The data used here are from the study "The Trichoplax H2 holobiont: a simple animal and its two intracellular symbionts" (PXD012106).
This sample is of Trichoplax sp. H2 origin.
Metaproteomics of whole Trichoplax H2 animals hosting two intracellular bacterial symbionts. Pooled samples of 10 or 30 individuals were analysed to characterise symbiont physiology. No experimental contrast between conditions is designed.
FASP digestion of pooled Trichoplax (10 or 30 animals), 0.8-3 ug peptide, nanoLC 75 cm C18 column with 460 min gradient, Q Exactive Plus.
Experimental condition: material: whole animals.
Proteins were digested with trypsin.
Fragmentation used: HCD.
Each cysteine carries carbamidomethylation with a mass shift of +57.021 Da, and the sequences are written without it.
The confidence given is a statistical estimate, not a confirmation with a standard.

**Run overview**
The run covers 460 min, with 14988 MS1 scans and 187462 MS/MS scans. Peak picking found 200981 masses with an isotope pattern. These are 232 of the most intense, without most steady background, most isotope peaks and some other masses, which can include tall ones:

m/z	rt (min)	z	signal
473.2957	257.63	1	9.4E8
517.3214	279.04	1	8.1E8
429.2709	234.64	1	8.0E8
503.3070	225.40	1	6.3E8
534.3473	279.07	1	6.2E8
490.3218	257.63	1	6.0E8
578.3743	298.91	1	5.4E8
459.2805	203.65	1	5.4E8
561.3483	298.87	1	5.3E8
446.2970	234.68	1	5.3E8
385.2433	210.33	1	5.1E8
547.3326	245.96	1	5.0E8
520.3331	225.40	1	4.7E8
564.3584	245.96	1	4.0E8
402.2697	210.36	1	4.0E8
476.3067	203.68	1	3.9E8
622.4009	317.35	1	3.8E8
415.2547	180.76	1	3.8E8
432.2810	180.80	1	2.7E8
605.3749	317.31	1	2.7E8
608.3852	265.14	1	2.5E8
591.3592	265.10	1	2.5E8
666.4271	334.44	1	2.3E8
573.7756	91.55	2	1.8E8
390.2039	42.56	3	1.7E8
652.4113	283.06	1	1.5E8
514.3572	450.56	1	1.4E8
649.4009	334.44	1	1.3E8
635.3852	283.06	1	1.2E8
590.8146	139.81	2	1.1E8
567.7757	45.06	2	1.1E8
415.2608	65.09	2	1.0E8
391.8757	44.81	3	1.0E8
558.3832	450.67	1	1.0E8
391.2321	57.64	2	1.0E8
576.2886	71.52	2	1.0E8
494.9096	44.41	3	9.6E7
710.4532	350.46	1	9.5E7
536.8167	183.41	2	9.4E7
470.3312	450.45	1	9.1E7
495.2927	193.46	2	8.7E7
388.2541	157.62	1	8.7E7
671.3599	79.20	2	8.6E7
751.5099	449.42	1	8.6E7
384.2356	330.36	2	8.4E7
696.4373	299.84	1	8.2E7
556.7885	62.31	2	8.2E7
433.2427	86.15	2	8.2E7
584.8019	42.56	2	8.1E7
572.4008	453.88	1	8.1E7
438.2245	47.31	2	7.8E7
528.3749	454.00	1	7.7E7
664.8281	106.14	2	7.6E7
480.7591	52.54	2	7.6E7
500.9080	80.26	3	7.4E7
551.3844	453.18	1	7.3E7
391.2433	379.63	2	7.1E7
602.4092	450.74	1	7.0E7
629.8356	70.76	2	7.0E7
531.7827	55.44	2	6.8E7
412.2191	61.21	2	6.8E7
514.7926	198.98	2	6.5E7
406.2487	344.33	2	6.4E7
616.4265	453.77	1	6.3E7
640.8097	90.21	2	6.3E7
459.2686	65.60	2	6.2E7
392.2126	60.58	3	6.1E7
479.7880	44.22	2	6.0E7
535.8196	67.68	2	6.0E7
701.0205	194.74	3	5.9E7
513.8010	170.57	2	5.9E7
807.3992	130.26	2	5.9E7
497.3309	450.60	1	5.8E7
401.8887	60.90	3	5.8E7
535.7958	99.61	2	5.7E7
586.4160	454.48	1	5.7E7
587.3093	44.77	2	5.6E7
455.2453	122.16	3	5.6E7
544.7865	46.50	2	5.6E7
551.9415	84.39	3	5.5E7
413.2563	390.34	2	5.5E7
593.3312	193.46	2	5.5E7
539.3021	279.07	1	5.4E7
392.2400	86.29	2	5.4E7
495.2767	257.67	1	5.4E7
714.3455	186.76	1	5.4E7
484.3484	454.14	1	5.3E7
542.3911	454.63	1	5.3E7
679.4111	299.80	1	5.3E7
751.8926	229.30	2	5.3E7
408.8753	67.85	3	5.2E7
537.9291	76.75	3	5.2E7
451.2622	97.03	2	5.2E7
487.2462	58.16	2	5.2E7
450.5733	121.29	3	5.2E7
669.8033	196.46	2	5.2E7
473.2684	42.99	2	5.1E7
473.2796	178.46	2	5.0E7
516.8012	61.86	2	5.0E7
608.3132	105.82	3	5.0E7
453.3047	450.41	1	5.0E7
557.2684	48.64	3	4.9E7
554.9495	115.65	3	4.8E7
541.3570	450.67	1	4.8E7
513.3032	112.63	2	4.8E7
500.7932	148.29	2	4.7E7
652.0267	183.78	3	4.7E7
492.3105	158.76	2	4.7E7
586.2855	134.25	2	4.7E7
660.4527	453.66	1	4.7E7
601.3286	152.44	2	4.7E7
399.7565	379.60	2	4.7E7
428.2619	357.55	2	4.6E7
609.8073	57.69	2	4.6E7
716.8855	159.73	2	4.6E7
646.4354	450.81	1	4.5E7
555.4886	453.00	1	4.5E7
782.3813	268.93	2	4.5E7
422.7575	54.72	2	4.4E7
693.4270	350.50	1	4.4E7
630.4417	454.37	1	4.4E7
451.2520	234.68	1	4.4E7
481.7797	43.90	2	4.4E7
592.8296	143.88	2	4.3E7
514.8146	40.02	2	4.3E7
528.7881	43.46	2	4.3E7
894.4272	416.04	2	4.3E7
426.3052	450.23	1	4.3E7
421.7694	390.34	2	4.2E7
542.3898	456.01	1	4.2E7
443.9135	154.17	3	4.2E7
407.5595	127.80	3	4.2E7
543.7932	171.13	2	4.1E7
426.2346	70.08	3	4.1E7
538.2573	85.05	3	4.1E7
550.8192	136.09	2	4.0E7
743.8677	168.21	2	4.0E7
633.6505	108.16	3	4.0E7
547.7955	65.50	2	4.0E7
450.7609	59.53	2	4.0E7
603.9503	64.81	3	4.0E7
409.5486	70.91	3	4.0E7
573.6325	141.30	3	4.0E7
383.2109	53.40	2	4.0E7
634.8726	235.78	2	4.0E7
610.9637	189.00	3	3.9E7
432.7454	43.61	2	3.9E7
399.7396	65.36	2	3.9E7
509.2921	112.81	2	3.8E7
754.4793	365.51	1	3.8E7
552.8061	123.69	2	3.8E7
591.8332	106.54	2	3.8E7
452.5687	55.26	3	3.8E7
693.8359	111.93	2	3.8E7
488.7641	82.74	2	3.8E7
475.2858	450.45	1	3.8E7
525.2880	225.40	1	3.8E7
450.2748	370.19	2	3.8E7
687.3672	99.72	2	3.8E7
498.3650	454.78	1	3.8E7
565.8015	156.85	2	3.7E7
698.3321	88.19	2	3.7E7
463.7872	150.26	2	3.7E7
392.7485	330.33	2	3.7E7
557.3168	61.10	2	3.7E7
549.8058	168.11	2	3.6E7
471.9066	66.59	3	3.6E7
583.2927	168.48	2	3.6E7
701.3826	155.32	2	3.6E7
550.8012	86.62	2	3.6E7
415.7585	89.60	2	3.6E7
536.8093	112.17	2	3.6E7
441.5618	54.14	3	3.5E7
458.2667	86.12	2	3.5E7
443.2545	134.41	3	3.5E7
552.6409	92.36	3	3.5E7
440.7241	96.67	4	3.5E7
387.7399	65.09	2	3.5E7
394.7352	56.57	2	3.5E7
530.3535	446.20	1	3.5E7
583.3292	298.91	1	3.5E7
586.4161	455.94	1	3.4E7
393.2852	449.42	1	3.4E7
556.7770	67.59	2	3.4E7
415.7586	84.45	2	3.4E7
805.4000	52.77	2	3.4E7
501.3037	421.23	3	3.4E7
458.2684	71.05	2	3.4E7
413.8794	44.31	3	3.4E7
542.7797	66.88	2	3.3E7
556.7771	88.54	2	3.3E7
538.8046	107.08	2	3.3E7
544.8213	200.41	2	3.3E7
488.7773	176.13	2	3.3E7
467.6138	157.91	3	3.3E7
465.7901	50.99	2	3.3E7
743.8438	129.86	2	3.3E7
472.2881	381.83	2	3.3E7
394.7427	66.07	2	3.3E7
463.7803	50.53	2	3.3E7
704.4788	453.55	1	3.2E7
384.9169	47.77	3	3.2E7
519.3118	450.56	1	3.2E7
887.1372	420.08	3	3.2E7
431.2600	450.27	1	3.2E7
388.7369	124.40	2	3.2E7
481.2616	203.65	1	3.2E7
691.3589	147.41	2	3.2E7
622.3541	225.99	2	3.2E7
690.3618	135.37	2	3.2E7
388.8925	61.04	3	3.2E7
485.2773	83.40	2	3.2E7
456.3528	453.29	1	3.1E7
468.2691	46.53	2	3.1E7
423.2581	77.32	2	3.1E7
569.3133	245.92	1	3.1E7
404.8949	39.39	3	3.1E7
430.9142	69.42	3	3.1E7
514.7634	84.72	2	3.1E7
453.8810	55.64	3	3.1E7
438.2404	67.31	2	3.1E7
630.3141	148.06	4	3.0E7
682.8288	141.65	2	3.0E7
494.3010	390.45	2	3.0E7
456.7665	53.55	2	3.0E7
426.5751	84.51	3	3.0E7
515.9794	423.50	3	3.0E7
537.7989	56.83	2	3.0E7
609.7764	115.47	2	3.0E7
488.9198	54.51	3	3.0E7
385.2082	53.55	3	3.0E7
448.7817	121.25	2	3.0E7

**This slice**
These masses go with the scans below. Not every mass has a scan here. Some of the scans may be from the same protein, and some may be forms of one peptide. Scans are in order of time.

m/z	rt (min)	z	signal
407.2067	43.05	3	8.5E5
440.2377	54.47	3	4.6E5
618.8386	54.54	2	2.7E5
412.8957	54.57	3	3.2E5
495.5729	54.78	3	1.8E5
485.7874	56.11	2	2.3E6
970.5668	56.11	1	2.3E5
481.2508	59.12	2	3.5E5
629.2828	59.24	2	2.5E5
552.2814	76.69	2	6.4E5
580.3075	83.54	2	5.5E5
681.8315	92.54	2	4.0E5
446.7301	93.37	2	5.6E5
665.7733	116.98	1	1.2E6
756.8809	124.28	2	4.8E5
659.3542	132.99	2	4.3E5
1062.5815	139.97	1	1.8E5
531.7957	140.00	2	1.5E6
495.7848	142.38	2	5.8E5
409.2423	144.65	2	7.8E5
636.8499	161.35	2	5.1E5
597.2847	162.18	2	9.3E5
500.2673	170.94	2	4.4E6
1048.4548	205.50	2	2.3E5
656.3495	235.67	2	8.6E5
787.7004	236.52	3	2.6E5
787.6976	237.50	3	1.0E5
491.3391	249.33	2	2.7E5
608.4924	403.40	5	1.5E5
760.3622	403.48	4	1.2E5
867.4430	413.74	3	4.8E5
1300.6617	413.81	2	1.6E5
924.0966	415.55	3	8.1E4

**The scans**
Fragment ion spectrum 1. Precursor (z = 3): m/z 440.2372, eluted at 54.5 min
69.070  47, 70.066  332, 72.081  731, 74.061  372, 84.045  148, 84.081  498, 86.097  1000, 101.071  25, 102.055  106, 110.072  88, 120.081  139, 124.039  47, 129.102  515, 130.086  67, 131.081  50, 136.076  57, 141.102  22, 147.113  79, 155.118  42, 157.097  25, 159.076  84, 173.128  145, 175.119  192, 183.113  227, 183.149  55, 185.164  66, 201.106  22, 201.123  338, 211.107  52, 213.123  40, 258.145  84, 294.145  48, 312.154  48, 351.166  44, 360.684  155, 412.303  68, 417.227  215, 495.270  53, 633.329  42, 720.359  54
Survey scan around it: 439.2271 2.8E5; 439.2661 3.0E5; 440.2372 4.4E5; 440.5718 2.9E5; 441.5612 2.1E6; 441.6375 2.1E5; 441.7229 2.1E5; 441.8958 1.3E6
Assigned peaks: 175.119 (y1); 633.329 (y5); 720.359 (y6); 360.684 (y6(2+)); 417.227 (y7(2+)); 495.270 (y9(2+)); 211.107 (b2-H2O); 312.154 (b3-H2O); 102.055 (a1); 201.123 (a2); 129.102 (int(GV-CO)); 131.081 (int(TG-CO)); 157.097 (int(GV)); 159.076 (int(TG)); 258.145 (int(VTG)); 72.081 (immonium V); 74.061 (immonium T); 84.045 (immonium E-H2O); 84.081 (immonium K-NH3); 86.097 (immonium L/I)
Putative peptide: EVTGVISNESKR
Estimated confidence: 0.90
Source protein: Cellular tumor antigen p53 (TRIADDRAFT_64021, B3RZS6, Trichoplax adhaerens)

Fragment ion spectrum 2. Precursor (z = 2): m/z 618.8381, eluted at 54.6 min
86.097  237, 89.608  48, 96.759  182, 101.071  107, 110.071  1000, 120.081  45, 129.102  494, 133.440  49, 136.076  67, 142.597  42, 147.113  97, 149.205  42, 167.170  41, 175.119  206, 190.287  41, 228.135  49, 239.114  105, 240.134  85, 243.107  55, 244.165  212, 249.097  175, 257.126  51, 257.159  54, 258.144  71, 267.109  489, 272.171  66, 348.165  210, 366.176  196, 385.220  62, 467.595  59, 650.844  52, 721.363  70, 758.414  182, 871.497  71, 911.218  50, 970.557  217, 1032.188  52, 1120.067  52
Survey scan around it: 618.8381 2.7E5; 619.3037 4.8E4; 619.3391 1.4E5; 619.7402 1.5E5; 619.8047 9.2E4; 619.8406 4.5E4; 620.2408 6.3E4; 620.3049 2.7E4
Assigned peaks: 147.113 (y1); 758.414 (y6); 871.497 (y7); 970.557 (y8); 267.109 (b2); 366.176 (b3); 721.363 (b6); 129.102 (y1-H2O); 257.159 (y2-H2O); 258.144 (y2-NH3); 385.220 (y3-H2O); 249.097 (b2-H2O); 348.165 (b3-H2O); 239.114 (a2); 228.135 (int(IN)); 243.107 (int(NQ)); 257.126 (int(QQ)); 86.097 (immonium L/I); 101.071 (immonium Q); 110.071 (immonium H)
Putative peptide: HEVINQLQQK
Estimated confidence: 0.99
Source protein: ubiquitinyl hydrolase 1 (TRIADDRAFT_59589, B3S5E7, Trichoplax adhaerens)

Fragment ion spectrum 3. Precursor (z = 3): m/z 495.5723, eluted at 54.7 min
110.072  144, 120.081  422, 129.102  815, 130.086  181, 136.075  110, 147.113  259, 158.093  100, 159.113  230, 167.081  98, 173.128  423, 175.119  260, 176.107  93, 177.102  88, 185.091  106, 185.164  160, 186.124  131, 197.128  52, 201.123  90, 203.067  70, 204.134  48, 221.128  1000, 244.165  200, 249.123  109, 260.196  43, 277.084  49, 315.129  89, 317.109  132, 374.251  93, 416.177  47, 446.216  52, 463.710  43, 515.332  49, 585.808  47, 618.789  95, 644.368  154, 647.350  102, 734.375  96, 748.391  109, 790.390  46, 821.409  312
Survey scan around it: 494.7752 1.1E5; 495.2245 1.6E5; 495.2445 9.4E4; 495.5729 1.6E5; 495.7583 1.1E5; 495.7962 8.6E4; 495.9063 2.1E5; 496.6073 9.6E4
Assigned peaks: 175.119 (y1); 374.251 (y3); 647.350 (y6); 734.375 (y7); 821.409 (y8); 618.789 (y12(2+)); 249.123 (b2); 158.093 (y1-NH3); 221.128 (a2); 317.109 (int(SDN)); 416.177 (int(SDNV)); 120.081 (immonium F)
Putative peptide: TFSDNVSSSADKAR
Estimated confidence: 0.90
Source protein: Cellular tumor antigen p53 (TRIADDRAFT_64021, B3RZS6, Trichoplax adhaerens)

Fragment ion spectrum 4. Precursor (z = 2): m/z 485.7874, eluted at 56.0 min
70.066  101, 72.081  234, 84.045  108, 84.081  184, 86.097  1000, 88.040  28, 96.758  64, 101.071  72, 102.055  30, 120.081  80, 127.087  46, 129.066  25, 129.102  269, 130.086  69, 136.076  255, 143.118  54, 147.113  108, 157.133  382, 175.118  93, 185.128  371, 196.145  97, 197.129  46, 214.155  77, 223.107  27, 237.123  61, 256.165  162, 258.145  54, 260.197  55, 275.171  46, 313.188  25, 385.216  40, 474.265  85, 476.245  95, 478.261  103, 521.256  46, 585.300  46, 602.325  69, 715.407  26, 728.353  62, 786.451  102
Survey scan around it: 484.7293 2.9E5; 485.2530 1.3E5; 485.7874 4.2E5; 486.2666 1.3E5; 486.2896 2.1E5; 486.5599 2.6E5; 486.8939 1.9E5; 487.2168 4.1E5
Assigned peaks: 147.113 (y1); 275.171 (y2); 474.265 (y4); 602.325 (y5); 715.407 (y6); 786.451 (y7); 185.128 (b2); 256.165 (b3); 129.102 (y1-H2O); 130.086 (y1-NH3); 258.145 (y2-NH3); 585.300 (y5-NH3); 385.216 (y7-NH3(2+)); 157.133 (a2); 313.188 (int(ALQ)); 84.045 (immonium Q-NH3); 84.081 (immonium K-NH3); 86.097 (immonium L/I); 101.071 (immonium Q)
Putative peptide: IAALQAQQK
Estimated confidence: 0.99
Source protein: RRM domain-containing protein (TRIADDRAFT_37071, B3RJ64, Trichoplax adhaerens)

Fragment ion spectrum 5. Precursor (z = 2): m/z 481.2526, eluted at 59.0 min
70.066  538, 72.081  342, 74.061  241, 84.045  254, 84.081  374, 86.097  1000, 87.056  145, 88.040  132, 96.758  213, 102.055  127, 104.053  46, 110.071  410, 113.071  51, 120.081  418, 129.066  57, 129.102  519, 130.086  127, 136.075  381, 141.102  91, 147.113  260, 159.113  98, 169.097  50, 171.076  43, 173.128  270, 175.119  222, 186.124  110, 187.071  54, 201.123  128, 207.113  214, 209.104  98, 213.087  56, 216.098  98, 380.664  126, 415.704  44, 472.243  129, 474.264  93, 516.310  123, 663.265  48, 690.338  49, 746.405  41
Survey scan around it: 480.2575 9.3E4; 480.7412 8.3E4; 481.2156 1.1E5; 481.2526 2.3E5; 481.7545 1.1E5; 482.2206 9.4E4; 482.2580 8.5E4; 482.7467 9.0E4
Assigned peaks: 175.119 (y1); 516.310 (y4); 746.405 (y6); 216.098 (b2); 74.061 (a1); 472.243 (precursor-H2O(2+)); 72.081 (immonium V); 84.045 (immonium E-H2O); 86.097 (immonium L/I); 87.056 (immonium N); 102.055 (immonium E)
Putative peptide: TNTEELVR
Estimated confidence: 0.90
Source protein: Cellular tumor antigen p53 (TRIADDRAFT_64021, B3RZS6, Trichoplax adhaerens)

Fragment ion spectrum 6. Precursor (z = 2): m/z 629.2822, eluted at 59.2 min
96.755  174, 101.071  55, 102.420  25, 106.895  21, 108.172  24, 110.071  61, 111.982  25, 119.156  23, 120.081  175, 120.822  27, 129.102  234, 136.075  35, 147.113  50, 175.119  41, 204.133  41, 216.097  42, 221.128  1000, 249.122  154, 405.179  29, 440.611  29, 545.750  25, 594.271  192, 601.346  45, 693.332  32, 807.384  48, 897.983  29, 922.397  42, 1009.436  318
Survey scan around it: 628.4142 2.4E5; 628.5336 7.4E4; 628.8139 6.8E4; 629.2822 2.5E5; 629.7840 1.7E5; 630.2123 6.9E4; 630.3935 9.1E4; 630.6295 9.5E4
Assigned peaks: 147.113 (y1); 594.271 (y6); 693.332 (y7); 807.384 (y8); 922.397 (y9); 1009.436 (y10); 249.122 (b2); 129.102 (y1-H2O); 221.128 (a2); 120.081 (immonium F)
Putative peptide: TFSDNVSSSADK
Estimated confidence: 0.99
Source protein: Cellular tumor antigen p53 (TRIADDRAFT_64021, B3RZS6, Trichoplax adhaerens)

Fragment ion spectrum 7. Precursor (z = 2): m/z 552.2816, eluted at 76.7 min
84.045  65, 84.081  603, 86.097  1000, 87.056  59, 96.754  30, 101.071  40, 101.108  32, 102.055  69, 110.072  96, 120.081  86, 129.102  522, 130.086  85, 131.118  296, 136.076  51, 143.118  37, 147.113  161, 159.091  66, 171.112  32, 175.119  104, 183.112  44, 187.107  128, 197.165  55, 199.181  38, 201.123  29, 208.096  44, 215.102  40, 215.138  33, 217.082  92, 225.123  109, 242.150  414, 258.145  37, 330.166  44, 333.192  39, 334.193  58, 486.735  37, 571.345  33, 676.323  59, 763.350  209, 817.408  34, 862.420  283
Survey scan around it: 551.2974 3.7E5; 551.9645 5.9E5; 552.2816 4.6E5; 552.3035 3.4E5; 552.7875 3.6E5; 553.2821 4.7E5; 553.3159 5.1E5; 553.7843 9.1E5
Assigned peaks: 175.119 (y1); 676.323 (y5); 763.350 (y6); 862.420 (y7); 242.150 (b2); 486.735 (y8-H2O(2+)); 225.123 (b2-NH3); 187.107 (int(VS)); 84.045 (immonium Q-NH3); 86.097 (immonium L/I); 87.056 (immonium N); 101.071 (immonium Q)
Putative peptide: LQVSCNNLR
Estimated confidence: 0.90
Source protein: ubiquitinyl hydrolase 1 (TRIADDRAFT_59589, B3S5E7, Trichoplax adhaerens)

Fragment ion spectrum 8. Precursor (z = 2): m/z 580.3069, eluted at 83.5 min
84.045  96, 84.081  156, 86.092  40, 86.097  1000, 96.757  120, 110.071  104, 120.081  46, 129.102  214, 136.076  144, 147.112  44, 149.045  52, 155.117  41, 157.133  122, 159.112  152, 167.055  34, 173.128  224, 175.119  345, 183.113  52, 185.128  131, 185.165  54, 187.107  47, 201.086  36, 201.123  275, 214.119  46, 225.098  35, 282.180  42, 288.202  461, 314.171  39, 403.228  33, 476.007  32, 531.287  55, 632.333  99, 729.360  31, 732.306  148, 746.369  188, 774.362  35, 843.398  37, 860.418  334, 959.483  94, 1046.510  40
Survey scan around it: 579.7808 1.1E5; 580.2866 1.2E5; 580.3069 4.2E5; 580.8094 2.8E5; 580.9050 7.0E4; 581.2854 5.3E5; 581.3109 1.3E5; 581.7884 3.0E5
Assigned peaks: 175.119 (y1); 288.202 (y2); 403.228 (y3); 531.287 (y4); 632.333 (y5); 746.369 (y6); 860.418 (y7); 959.483 (y8); 1046.510 (y9); 201.123 (b2); 843.398 (y7-NH3); 183.113 (b2-H2O); 282.180 (b3-H2O); 173.128 (a2); 159.112 (int(SV-CO)); 187.107 (int(SV)); 214.119 (int(VN)); 84.045 (immonium Q-NH3); 86.097 (immonium L/I)
Putative peptide: LSVNNTQDLR
Estimated confidence: 0.99
Source protein: non-specific serine/threonine protein kinase (TRIADDRAFT_24131, B3RVQ4, Trichoplax adhaerens)

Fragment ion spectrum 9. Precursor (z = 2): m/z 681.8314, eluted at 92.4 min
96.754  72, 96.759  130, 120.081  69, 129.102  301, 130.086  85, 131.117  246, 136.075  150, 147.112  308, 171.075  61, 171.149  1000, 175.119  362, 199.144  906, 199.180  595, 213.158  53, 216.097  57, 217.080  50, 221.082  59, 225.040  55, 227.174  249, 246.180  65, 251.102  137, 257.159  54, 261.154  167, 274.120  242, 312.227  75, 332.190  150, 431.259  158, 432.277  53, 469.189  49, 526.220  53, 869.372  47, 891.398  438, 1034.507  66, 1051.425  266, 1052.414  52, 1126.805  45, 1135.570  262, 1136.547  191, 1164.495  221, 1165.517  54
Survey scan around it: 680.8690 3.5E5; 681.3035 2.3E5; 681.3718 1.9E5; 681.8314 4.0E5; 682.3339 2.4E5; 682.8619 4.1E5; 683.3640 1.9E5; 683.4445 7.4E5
Assigned peaks: 147.112 (y1); 261.154 (y2); 332.190 (y3); 431.259 (y4); 891.398 (y8); 1051.425 (y9); 526.220 (y9(2+)); 1164.495 (y10); 199.144 (b2); 312.227 (b3); 129.102 (y1-H2O); 130.086 (y1-NH3); 171.149 (a2); 213.158 (int(VL)); 217.080 (int(SE)); 274.120 (int(LC))
Putative peptide: VVLCSEEDVANK
Estimated confidence: 0.99
Source protein: ubiquitinyl hydrolase 1 (TRIADDRAFT_59589, B3S5E7, Trichoplax adhaerens)

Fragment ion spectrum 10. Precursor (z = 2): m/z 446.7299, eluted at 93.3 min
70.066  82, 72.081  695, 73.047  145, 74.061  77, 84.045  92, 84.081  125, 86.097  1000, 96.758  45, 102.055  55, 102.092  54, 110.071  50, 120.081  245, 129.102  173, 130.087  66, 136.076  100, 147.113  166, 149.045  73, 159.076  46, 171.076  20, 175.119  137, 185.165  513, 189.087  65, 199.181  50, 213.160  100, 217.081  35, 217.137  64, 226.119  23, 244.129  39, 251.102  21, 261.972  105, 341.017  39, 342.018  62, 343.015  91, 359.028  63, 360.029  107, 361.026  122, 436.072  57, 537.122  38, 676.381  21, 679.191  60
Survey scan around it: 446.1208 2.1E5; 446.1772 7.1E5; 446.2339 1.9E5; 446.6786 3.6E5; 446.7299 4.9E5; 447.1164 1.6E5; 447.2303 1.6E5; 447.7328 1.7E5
Assigned peaks: 175.119 (y1); 676.381 (y5); 217.081 (b2); 189.087 (a2); 74.061 (immonium T); 84.045 (immonium E-H2O); 86.097 (immonium L/I); 102.055 (immonium E)
Putative peptide: SETTLWR
Estimated confidence: 0.75
Other contenders: none of these (confidence 0.25)
Source protein: Nitric oxide synthase (TRIADDRAFT_19964, B3RI11, Trichoplax adhaerens), if the peptide is right

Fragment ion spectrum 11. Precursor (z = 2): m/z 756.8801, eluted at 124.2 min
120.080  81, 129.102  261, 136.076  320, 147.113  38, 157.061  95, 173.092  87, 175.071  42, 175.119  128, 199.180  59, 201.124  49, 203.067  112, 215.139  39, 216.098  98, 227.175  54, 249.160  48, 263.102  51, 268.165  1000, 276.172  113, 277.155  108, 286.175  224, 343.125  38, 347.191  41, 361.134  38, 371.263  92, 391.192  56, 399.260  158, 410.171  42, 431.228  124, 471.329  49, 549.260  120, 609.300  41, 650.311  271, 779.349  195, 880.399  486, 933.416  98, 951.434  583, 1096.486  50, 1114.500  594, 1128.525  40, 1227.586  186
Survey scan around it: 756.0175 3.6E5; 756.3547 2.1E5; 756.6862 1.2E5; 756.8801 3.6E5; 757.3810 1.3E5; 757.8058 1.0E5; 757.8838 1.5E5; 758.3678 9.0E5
Assigned peaks: 175.119 (y1); 391.192 (y3); 549.260 (y5); 650.311 (y6); 779.349 (y7); 880.399 (y8); 951.434 (y9); 1114.500 (y10); 1227.586 (y11); 173.092 (b2); 286.175 (b3); 399.260 (b4); 933.416 (y9-H2O); 1096.486 (y10-H2O); 268.165 (b3-H2O); 371.263 (a4); 199.180 (int(IL-CO)); 215.139 (int(TI)); 227.175 (int(IL)); 249.160 (int(LY-CO)); 277.155 (int(LY)); 136.076 (immonium Y)
Putative peptide: ATILYATETGTSER
Estimated confidence: 0.99
Source protein: Nitric oxide synthase (TRIADDRAFT_19964, B3RI11, Trichoplax adhaerens)

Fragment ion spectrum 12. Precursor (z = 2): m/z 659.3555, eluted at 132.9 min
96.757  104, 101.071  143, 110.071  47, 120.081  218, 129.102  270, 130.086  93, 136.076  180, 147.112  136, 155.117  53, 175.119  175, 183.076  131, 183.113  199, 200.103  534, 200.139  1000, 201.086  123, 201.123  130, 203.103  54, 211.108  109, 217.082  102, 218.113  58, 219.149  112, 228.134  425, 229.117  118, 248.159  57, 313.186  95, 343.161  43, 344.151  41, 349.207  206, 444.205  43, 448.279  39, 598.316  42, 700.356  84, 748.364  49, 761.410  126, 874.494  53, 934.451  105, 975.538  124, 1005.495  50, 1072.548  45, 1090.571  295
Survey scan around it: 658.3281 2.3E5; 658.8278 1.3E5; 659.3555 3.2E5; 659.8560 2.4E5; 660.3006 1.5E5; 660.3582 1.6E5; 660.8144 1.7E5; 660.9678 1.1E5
Assigned peaks: 147.112 (y1); 248.159 (y2); 349.207 (y3); 448.279 (y4); 761.410 (y7); 874.494 (y8); 975.538 (y9); 1090.571 (y10); 228.134 (b2); 343.161 (b3); 444.205 (b4); 129.102 (y1-H2O); 130.086 (y1-NH3); 1072.548 (y10-H2O); 211.108 (b2-NH3); 200.139 (a2); 183.113 (int(VT-H2O)); 201.123 (int(VT)); 203.103 (int(TT)); 217.082 (int(DT)); 229.117 (int(LD)); 101.071 (immonium Q)
Putative peptide: NLDTLQNAVTTK
Estimated confidence: 0.99
Source protein: Cellular tumor antigen p53 (TRIADDRAFT_64021, B3RZS6, Trichoplax adhaerens)

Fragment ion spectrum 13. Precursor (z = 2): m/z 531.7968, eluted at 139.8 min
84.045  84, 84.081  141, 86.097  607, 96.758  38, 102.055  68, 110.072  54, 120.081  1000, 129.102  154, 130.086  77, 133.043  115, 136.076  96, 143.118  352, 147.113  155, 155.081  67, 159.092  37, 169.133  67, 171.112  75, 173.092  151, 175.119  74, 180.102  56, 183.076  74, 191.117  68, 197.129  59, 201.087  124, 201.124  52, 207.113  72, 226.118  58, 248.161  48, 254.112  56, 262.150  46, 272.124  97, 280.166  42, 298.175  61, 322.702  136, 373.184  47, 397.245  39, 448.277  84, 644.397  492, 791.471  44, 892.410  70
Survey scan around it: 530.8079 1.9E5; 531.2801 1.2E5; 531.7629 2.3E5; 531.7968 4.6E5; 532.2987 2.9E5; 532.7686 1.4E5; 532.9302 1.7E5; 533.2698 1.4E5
Assigned peaks: 147.113 (y1); 248.161 (y2); 448.277 (y4); 644.397 (y6); 322.702 (y6(2+)); 791.471 (y7); 201.087 (b2); 272.124 (b3); 129.102 (y1-H2O); 130.086 (y1-NH3); 183.076 (b2-H2O); 254.112 (b3-H2O); 102.055 (a1); 173.092 (a2); 169.133 (int(PV-CO)); 197.129 (int(PV)); 201.124 (int(VT)); 280.166 (int(PVT-H2O)); 298.175 (int(PVT)); 397.245 (int(PVTV)); 84.045 (immonium E-H2O); 84.081 (immonium K-NH3); 120.081 (immonium F)
Putative peptide: EAAFPVTVTK
Estimated confidence: 0.99
Source protein: Nitric oxide synthase (TRIADDRAFT_19964, B3RI11, Trichoplax adhaerens)

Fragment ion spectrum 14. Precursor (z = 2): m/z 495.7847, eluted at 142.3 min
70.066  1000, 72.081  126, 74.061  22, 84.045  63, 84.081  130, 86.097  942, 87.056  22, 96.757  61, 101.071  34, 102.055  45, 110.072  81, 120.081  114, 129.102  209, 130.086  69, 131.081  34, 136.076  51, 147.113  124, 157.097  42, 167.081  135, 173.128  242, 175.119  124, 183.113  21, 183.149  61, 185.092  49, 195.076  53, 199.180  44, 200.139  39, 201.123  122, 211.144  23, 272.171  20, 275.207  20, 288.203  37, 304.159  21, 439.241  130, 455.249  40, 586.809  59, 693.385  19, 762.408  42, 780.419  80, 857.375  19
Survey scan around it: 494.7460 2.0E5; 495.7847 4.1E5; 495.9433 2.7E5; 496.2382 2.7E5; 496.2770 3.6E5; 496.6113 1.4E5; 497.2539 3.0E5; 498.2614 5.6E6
Assigned peaks: 147.113 (y1); 693.385 (y6); 780.419 (y7); 439.241 (y8(2+)); 211.144 (b2); 129.102 (y1-H2O); 130.086 (y1-NH3); 762.408 (y7-H2O); 183.149 (a2); 157.097 (int(PS-CO)); 167.081 (int(PS-H2O)); 185.092 (int(PS)); 70.066 (immonium P); 74.061 (immonium T); 84.081 (immonium K-NH3); 86.097 (immonium L/I); 87.056 (immonium N); 120.081 (immonium F)
Putative peptide: LPSANFITK
Estimated confidence: 0.99
Source protein: ubiquitinyl hydrolase 1 (TRIADDRAFT_59589, B3S5E7, Trichoplax adhaerens)

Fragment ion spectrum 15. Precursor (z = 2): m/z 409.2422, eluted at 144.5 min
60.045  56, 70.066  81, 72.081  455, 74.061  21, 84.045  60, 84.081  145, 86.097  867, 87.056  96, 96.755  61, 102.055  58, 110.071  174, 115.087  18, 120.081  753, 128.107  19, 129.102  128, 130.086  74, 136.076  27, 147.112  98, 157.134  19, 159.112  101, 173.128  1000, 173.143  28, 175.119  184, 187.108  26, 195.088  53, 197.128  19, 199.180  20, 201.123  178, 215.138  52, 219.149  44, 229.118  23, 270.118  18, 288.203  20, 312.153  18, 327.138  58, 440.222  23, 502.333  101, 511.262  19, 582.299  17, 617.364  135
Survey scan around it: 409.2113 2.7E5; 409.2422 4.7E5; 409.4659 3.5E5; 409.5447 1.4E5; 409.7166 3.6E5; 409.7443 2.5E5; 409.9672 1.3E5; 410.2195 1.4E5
Assigned peaks: 175.119 (y1); 288.203 (y2); 502.333 (y4); 617.364 (y5); 201.123 (b2); 60.045 (a1); 173.128 (a2); 197.128 (int(TL-H2O)); 215.138 (int(TL)); 229.118 (int(LD)); 74.061 (immonium T); 86.097 (immonium L/I)
Putative peptide: SLDTLLR
Estimated confidence: 0.85
Other contenders: none of these (confidence 0.15)
Source protein: Nitric oxide synthase (TRIADDRAFT_19964, B3RI11, Trichoplax adhaerens)

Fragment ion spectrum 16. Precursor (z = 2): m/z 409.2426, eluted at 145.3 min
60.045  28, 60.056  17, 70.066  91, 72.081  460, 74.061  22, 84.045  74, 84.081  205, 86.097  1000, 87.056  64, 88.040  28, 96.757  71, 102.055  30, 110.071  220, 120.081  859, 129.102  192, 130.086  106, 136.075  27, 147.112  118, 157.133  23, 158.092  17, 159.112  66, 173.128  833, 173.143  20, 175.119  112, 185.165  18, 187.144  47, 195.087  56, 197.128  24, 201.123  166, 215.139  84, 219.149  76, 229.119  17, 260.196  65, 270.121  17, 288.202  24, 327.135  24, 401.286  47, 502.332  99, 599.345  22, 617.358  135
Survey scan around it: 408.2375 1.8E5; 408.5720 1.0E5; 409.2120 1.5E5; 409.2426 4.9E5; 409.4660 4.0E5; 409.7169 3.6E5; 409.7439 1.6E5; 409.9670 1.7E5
The same precursor as scan 15. Recurring here: scan 15's b2, y1, y2, y4 and y5.
Assigned peaks: 175.119 (y1); 288.202 (y2); 401.286 (y3); 502.332 (y4); 617.358 (y5); 201.123 (b2); 158.092 (y1-NH3); 599.345 (y5-H2O); 60.045 (a1); 173.128 (a2); 187.144 (int(TL-CO)); 197.128 (int(TL-H2O)); 215.139 (int(TL)); 229.119 (int(LD)); 74.061 (immonium T); 86.097 (immonium L/I); 88.040 (immonium D)
Putative peptide: SLDTLLR
Estimated confidence: 0.95
Source protein: Nitric oxide synthase (TRIADDRAFT_19964, B3RI11, Trichoplax adhaerens)

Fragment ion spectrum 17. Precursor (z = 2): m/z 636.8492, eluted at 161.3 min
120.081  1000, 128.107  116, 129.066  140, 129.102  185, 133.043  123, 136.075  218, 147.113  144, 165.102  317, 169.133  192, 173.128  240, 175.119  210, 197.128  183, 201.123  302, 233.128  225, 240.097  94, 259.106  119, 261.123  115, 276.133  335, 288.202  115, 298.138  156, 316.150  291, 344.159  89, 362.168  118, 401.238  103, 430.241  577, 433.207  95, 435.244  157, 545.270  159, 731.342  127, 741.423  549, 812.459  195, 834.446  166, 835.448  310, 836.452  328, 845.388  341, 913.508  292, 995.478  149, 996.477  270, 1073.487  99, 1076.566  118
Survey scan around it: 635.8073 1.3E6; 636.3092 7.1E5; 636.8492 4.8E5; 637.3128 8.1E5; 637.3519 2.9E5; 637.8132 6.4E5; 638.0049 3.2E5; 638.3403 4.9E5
Assigned peaks: 175.119 (y1); 288.202 (y2); 741.423 (y7); 812.459 (y8); 913.508 (y9); 1076.566 (y10); 197.128 (b2); 169.133 (a2); 344.159 (int(PYT-H2O)); 362.168 (int(PYT)); 433.207 (int(PYTA)); 136.075 (immonium Y)
Putative peptide: VPYTAPAVGELR
Estimated confidence: 0.99
Source protein: Cellular tumor antigen p53 (TRIADDRAFT_64021, B3RZS6, Trichoplax adhaerens)

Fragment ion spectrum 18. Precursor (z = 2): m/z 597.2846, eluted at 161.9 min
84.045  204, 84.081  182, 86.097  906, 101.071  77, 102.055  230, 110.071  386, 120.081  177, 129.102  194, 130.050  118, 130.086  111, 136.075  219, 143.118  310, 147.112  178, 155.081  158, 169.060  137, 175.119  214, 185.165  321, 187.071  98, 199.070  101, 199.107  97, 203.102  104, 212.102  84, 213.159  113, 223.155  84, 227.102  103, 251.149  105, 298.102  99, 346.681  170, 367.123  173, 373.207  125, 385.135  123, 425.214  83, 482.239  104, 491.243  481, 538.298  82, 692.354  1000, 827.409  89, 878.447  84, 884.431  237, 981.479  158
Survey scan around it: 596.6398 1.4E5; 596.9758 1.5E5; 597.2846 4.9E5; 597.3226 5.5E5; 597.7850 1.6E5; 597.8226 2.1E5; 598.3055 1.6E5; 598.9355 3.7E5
Assigned peaks: 175.119 (y1); 692.354 (y5); 346.681 (y5(2+)); 878.447 (y7); 187.071 (b2); 169.060 (b2-H2O); 298.102 (b3-H2O); 385.135 (b4-H2O); 102.055 (a1); 84.045 (immonium E-H2O); 86.097 (immonium L/I); 120.081 (immonium F)
Putative peptide: EGESVPCFIR
Estimated confidence: 0.90
Source protein: Nitric oxide synthase (TRIADDRAFT_19964, B3RI11, Trichoplax adhaerens)

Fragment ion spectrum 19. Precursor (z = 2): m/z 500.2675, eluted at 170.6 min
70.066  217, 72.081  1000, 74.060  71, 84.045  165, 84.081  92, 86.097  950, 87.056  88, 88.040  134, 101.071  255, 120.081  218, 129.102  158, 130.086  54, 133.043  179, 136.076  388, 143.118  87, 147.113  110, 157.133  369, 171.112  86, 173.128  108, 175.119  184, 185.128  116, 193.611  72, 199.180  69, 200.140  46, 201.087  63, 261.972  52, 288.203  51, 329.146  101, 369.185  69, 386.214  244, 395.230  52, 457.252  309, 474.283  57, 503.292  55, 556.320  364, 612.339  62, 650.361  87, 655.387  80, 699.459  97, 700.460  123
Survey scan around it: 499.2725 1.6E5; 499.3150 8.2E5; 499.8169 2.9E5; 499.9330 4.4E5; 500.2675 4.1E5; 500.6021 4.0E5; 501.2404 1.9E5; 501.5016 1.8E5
Assigned peaks: 175.119 (y1); 503.292 (y5); 650.361 (y6); 143.118 (int(LG-CO)); 171.112 (int(LG)); 72.081 (immonium V); 86.097 (immonium L/I); 120.081 (immonium F); 136.076 (immonium Y)
Putative peptide: YSVFALGSR
Estimated confidence: 0.90
Source protein: Nitric oxide synthase (TRIADDRAFT_19964, B3RI11, Trichoplax adhaerens)
Probable co-eluting peptide: AIAEQVACVVAPNR/3 at m/z 499.93, with 185.128 (b2); 386.214 (y3); 457.252 (y4); 556.320 (y5); 612.339 (b6); 655.387 (y6)

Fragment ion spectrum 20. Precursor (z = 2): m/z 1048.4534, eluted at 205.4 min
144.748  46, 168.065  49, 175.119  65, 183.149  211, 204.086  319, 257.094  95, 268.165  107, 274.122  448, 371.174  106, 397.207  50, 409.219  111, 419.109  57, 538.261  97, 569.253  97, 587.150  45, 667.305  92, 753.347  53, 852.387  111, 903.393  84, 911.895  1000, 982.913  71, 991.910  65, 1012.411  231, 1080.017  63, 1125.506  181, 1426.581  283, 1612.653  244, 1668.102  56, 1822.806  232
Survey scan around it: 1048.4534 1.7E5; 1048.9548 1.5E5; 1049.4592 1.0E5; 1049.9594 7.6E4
Assigned peaks: 175.119 (y1); 409.219 (y3); 538.261 (y4); 667.305 (y5); 852.387 (y7); 1012.411 (y8); 1125.506 (y9); 1426.581 (y12); 1612.653 (y14); 1822.806 (y16); 911.895 (y16(2+)); 991.910 (y17(2+)); 274.122 (b2); 371.174 (b3); 903.393 (y16-NH3(2+)); 982.913 (y17-H2O(2+)); 268.165 (int(PLG)); 397.207 (int(PLGE)); 569.253 (int(PLGEGD))
Putative peptide: ICPLGEGDELCGQEESFR
Estimated confidence: 0.99
Source protein: Nitric oxide synthase (TRIADDRAFT_19964, B3RI11, Trichoplax adhaerens)

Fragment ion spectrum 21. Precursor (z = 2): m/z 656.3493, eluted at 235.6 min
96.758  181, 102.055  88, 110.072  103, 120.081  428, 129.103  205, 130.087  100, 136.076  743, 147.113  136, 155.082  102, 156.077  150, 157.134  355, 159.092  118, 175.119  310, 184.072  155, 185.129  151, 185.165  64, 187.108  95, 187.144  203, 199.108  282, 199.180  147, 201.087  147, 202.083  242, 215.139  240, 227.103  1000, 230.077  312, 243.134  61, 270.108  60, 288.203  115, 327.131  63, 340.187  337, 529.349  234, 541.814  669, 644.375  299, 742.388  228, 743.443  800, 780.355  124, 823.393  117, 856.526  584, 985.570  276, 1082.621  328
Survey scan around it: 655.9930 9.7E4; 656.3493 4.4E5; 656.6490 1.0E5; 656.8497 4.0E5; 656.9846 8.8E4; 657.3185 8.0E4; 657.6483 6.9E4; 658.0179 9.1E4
Assigned peaks: 175.119 (y1); 288.203 (y2); 529.349 (y4); 644.375 (y5); 743.443 (y6); 856.526 (y7); 985.570 (y8); 1082.621 (y9); 541.814 (y9(2+)); 230.077 (b2); 327.131 (b3); 202.083 (a2); 199.108 (int(PE-CO)); 215.139 (int(EI-CO)); 227.103 (int(PE)); 243.134 (int(EI)); 340.187 (int(PEI)); 102.055 (immonium E)
Putative peptide: NDPEIVDQLLR
Estimated confidence: 0.99
Source protein: Nitric oxide synthase (TRIADDRAFT_19964, B3RI11, Trichoplax adhaerens)

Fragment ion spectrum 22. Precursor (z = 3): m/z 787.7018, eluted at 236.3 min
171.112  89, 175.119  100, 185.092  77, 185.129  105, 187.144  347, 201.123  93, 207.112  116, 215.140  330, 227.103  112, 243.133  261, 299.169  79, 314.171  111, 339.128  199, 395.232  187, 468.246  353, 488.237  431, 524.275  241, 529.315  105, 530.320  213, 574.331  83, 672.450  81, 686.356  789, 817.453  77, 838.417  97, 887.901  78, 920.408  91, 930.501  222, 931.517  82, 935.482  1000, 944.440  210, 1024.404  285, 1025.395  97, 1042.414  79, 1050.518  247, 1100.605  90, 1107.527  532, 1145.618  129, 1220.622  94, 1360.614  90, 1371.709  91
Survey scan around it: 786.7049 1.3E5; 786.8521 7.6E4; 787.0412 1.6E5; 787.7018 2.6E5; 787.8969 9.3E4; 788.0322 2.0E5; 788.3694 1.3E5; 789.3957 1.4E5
Assigned peaks: 395.232 (y3); 524.275 (y4); 838.417 (y7); 935.482 (y8); 468.246 (y8(2+)); 1050.518 (y9); 1107.527 (y10); 1220.622 (y11); 1042.414 (b10); 1024.404 (b10-H2O); 1025.395 (b10-NH3); 207.112 (a2); 171.112 (int(IG)); 185.092 (int(PS)); 215.140 (int(IE-CO)); 243.133 (int(IE))
Putative peptide: YAGYEQADGSVIGDPSNIEFTK
Estimated confidence: 0.90
Source protein: Nitric oxide synthase (TRIADDRAFT_19964, B3RI11, Trichoplax adhaerens)

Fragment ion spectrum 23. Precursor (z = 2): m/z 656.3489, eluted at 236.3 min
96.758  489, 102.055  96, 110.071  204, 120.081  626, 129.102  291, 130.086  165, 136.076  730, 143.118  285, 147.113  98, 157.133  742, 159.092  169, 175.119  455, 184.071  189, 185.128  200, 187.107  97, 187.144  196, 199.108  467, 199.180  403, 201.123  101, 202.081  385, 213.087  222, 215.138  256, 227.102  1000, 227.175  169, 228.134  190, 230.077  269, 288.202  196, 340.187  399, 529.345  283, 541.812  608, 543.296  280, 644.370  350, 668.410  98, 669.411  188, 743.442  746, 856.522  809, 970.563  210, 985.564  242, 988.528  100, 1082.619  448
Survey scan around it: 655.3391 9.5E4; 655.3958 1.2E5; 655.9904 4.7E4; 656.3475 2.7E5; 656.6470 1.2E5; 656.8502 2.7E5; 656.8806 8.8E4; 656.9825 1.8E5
Same precursor as scan 21. The peaks in common include scan 21's y2, y4, y5, y6, y7, y8, y9 and y9(2+).
Assigned peaks: 175.119 (y1); 288.202 (y2); 529.345 (y4); 644.370 (y5); 743.442 (y6); 856.522 (y7); 985.564 (y8); 1082.619 (y9); 541.812 (y9(2+)); 230.077 (b2); 202.081 (a2); 340.187 (int(PEI)); 102.055 (immonium E)
Putative peptide: NDPEIVDQLLR
Estimated confidence: 0.99
Source protein: Nitric oxide synthase (TRIADDRAFT_19964, B3RI11, Trichoplax adhaerens)

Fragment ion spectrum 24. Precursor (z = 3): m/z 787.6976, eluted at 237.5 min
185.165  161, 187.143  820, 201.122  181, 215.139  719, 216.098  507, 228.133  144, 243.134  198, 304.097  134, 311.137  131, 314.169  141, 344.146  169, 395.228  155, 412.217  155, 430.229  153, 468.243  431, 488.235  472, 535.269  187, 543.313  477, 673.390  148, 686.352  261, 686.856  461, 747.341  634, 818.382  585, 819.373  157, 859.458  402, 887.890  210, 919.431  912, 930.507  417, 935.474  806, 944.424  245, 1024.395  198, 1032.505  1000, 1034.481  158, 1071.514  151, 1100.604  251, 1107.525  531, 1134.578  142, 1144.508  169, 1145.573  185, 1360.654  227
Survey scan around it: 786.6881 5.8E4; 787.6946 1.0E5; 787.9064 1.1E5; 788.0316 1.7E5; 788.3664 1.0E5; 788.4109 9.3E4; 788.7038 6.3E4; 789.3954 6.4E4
Same precursor as scan 22. The peaks in common include scan 22's y3, y8, y8(2+) and y10.
Assigned peaks: 395.228 (y3); 935.474 (y8); 468.243 (y8(2+)); 1107.525 (y10); 1032.505 (y9-H2O); 1024.395 (b10-H2O); 412.217 (int(PSNI))
Putative peptide: YAGYEQADGSVIGDPSNIEFTK
Estimated confidence: 0.60
Other contenders: none of these (confidence 0.40)
Source protein: Nitric oxide synthase (TRIADDRAFT_19964, B3RI11, Trichoplax adhaerens), if the peptide is right
Probable co-eluting peptide: TITNILTAPDSSWR/2 at m/z 787.91, with 215.139 (b2); 430.229 (b4); 543.313 (b5); 747.341 (y6); 818.382 (y7); 919.431 (y8)

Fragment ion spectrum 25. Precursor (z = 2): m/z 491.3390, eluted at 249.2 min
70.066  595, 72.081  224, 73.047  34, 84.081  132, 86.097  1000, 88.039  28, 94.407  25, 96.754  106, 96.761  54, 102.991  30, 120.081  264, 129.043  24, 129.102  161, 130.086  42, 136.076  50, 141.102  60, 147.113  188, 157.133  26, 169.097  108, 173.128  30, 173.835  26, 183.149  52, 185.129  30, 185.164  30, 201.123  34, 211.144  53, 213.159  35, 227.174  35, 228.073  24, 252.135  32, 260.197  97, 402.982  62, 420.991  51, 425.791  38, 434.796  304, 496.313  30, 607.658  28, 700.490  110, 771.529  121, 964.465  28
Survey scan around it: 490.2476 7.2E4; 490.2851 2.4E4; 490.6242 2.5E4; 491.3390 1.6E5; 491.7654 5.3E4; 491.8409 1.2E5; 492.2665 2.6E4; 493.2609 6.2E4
Assigned peaks: 147.113 (y1); 260.197 (y2); 700.490 (y6); 771.529 (y7); 434.796 (y8(2+)); 211.144 (b2); 496.313 (b5); 129.102 (y1-H2O); 130.086 (y1-NH3); 425.791 (y8-H2O(2+)); 183.149 (a2); 141.102 (int(PA-CO)); 169.097 (int(PA)); 227.174 (int(LL)); 70.066 (immonium P); 84.081 (immonium K-NH3); 86.097 (immonium L/I)
Putative peptide: LPATLLLLK
Estimated confidence: 0.90
Source protein: Nitric oxide synthase (TRIADDRAFT_19964, B3RI11, Trichoplax adhaerens)

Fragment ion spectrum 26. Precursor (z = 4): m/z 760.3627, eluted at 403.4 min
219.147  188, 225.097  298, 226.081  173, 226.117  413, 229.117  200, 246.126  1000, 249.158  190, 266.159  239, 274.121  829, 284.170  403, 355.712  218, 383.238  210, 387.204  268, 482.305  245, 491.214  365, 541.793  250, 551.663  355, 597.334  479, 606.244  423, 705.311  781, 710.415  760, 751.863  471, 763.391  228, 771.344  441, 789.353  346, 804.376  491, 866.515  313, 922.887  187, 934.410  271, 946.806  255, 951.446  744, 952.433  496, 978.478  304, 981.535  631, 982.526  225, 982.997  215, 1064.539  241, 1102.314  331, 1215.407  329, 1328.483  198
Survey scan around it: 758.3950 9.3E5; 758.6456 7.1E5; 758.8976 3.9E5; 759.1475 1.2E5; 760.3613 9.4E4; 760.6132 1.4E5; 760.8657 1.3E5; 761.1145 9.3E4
Assigned peaks: 284.170 (y2); 383.238 (y3); 482.305 (y4); 597.334 (y5); 710.415 (y6); 355.712 (y6(2+)); 866.515 (y8); 981.535 (y9); 541.793 (y10(2+)); 978.478 (y17(2+)); 789.353 (b7); 952.433 (b8); 266.159 (y2-H2O); 771.344 (b7-H2O); 934.410 (b8-H2O)
Putative peptide: ESTKDDIYMDELKDCLTN(deam)GVLDVVHK
Estimated confidence: 0.90
Source protein: Nitric oxide synthase (TRIADDRAFT_19964, B3RI11, Trichoplax adhaerens)

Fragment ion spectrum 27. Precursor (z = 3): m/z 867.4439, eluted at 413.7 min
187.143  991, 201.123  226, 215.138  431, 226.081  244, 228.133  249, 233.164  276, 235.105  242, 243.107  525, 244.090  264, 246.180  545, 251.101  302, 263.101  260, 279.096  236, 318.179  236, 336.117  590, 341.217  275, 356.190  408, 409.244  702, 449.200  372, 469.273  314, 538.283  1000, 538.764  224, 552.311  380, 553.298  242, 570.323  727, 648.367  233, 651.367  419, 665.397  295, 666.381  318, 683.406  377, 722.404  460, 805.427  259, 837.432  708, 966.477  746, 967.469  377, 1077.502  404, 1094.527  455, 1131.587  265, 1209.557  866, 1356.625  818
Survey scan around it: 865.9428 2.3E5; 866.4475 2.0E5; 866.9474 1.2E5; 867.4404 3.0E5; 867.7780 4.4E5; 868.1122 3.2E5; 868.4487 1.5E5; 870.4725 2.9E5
Assigned peaks: 246.180 (y2); 409.244 (y3); 538.283 (y4); 651.367 (y5); 722.404 (y6); 837.432 (y7); 966.477 (y8); 1094.527 (y9); 1209.557 (y10); 1356.625 (y11); 215.138 (b2); 570.323 (b5); 683.406 (b6); 1077.502 (y9-NH3); 538.764 (y9-H2O(2+)); 552.311 (b5-H2O); 553.298 (b5-NH3); 665.397 (b6-H2O); 666.381 (b6-NH3); 187.143 (a2); 228.133 (int(NL)); 235.105 (int(FD-CO)); 243.107 (int(QN)); 244.090 (int(DQ)); 251.101 (int(DY-CO)); 263.101 (int(FD)); 279.096 (int(DY)); 318.179 (int(GLF)); 336.117 (int(DYG)); 341.217 (int(NLL)); 356.190 (int(IQN)); 449.200 (int(IDYG)); 469.273 (int(IQNL))
Putative peptide: TIQNLLIDYGLFDQEDAIEYVK
Estimated confidence: 0.99
Source protein: Nitric oxide synthase (TRIADDRAFT_19964, B3RI11, Trichoplax adhaerens)

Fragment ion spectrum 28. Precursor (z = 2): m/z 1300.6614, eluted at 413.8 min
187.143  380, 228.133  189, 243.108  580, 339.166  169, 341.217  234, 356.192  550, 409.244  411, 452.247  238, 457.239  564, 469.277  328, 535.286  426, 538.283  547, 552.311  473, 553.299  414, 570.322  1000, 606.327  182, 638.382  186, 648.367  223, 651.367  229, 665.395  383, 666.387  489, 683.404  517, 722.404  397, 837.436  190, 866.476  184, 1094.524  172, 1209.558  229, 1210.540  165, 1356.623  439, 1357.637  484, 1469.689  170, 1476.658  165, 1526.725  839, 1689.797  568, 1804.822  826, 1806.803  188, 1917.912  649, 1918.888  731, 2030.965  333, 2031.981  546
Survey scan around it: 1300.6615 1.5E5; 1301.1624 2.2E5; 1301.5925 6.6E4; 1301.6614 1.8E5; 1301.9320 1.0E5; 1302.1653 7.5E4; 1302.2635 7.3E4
Same neutral mass as scan 27, at another charge and at about the same time. The peaks in common include scan 27's y3, y4, y5, y6, y7, y9, y10 and y11.
Assigned peaks: 409.244 (y3); 538.283 (y4); 651.367 (y5); 722.404 (y6); 837.436 (y7); 1094.524 (y9); 1209.558 (y10); 1356.623 (y11); 1469.689 (y12); 1526.725 (y13); 1689.797 (y14); 1804.822 (y15); 1917.912 (y16); 2030.965 (y17); 457.239 (b4); 570.322 (b5); 683.404 (b6); 552.311 (b5-H2O); 553.299 (b5-NH3); 665.395 (b6-H2O); 666.387 (b6-NH3); 187.143 (a2); 228.133 (int(NL)); 243.108 (int(QN)); 341.217 (int(NLL)); 356.192 (int(IQN)); 469.277 (int(IQNL)); 1357.637 (y11 iso1); 2031.981 (y17 iso1)
Putative peptide: TIQNLLIDYGLFDQEDAIEYVK
Estimated confidence: 0.99
Source protein: Nitric oxide synthase (TRIADDRAFT_19964, B3RI11, Trichoplax adhaerens)

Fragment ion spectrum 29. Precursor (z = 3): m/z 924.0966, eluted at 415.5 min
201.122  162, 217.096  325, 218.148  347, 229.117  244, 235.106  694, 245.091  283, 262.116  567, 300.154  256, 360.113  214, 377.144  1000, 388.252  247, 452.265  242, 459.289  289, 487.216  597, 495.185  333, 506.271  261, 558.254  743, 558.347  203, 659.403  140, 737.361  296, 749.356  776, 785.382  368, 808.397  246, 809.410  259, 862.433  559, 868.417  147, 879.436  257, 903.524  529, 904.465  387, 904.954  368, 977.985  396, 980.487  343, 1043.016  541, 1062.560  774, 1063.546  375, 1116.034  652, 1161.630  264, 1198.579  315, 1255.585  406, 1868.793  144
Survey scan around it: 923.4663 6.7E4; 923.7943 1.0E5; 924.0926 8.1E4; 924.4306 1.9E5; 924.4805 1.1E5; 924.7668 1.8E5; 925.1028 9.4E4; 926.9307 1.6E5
Assigned peaks: 218.148 (y2); 388.252 (y4); 459.289 (y5); 659.403 (y7); 903.524 (y9); 452.265 (y9(2+)); 977.985 (y17(2+)); 1116.034 (y19(2+)); 262.116 (b2); 377.144 (b3); 201.122 (y2-NH3); 245.091 (b2-NH3); 360.113 (b3-NH3)
Putative peptide: FNDYFEFPREFDMEPFTVAGLAK
Estimated confidence: 0.90
Source protein: ubiquitinyl hydrolase 1 (TRIADDRAFT_59589, B3S5E7, Trichoplax adhaerens)

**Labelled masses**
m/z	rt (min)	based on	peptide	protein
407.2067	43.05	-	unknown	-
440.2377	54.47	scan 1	EVTGVISNESKR	Cellular tumor antigen p53 (B3RZS6)
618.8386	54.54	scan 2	HEVINQLQQK	ubiquitinyl hydrolase 1 (B3S5E7)
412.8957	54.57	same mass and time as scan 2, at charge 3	HEVINQLQQK	ubiquitinyl hydrolase 1 (B3S5E7)
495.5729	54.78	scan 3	TFSDNVSSSADKAR	Cellular tumor antigen p53 (B3RZS6)
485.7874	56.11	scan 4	IAALQAQQK	RRM domain-containing protein (B3RJ64)
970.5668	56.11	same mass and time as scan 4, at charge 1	IAALQAQQK	RRM domain-containing protein (B3RJ64)
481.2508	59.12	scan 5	TNTEELVR	Cellular tumor antigen p53 (B3RZS6)
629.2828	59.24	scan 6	TFSDNVSSSADK	Cellular tumor antigen p53 (B3RZS6)
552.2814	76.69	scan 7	LQVSCNNLR	ubiquitinyl hydrolase 1 (B3S5E7)
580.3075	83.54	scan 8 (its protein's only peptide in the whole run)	LSVNNTQDLR	non-specific serine/threonine protein kinase (B3RVQ4) (rests on one peptide)
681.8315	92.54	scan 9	VVLCSEEDVANK	ubiquitinyl hydrolase 1 (B3S5E7)
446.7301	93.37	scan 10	SETTLWR (uncertain)	Nitric oxide synthase (B3RI11), if the peptide is right
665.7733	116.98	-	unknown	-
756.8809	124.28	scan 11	ATILYATETGTSER	Nitric oxide synthase (B3RI11)
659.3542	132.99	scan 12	NLDTLQNAVTTK	Cellular tumor antigen p53 (B3RZS6)
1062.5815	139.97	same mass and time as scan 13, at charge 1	EAAFPVTVTK	Nitric oxide synthase (B3RI11)
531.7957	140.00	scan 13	EAAFPVTVTK	Nitric oxide synthase (B3RI11)
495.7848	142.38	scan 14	LPSANFITK	ubiquitinyl hydrolase 1 (B3S5E7)
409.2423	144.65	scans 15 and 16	SLDTLLR	Nitric oxide synthase (B3RI11)
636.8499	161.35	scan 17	VPYTAPAVGELR	Cellular tumor antigen p53 (B3RZS6)
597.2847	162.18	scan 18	EGESVPCFIR	Nitric oxide synthase (B3RI11)
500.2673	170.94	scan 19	YSVFALGSR	Nitric oxide synthase (B3RI11)
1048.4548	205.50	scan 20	ICPLGEGDELCGQEESFR	Nitric oxide synthase (B3RI11)
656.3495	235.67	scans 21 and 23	NDPEIVDQLLR	Nitric oxide synthase (B3RI11)
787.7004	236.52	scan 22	YAGYEQADGSVIGDPSNIEFTK	Nitric oxide synthase (B3RI11)
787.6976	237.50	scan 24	YAGYEQADGSVIGDPSNIEFTK (uncertain)	Nitric oxide synthase (B3RI11), if the peptide is right
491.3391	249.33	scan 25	LPATLLLLK	Nitric oxide synthase (B3RI11)
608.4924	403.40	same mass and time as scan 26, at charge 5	ESTKDDIYMDELKDCLTN(deam)GVLDVVHK	Nitric oxide synthase (B3RI11)
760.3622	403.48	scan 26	ESTKDDIYMDELKDCLTN(deam)GVLDVVHK	Nitric oxide synthase (B3RI11)
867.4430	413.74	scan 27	TIQNLLIDYGLFDQEDAIEYVK	Nitric oxide synthase (B3RI11)
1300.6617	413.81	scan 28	TIQNLLIDYGLFDQEDAIEYVK	Nitric oxide synthase (B3RI11)
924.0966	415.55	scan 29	FNDYFEFPREFDMEPFTVAGLAK	ubiquitinyl hydrolase 1 (B3S5E7)

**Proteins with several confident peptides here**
- Scans 1, 3, 5, 6, 12 and 17: 6 peptides of Cellular tumor antigen p53 (TRIADDRAFT_64021, B3RZS6, Trichoplax adhaerens). These scans cover residues 90-103, 272-283, 366-377, 439-446 and 451-462 of its 576 residues.
- Scans 2, 7, 9, 14 and 29: 5 peptides of ubiquitinyl hydrolase 1 (TRIADDRAFT_59589, B3S5E7, Trichoplax adhaerens). These scans cover residues 514-523, 690-701, 736-744, 917-925 and 1663-1685 of its 2373 residues.
- Scans 11, 13, 15, 16, 18, 19, 20, 21, 22, 23, 25, 26, 27 and 28: 11 peptides of Nitric oxide synthase (TRIADDRAFT_19964, B3RI11, Trichoplax adhaerens). These scans cover residues 210-231, 474-487, 588-596, 608-614, 621-638, 749-759, 862-870, 922-931, 972-981, 996-1021 and 1071-1092 of its 1124 residues. Scans 10 and 24 may belong here too.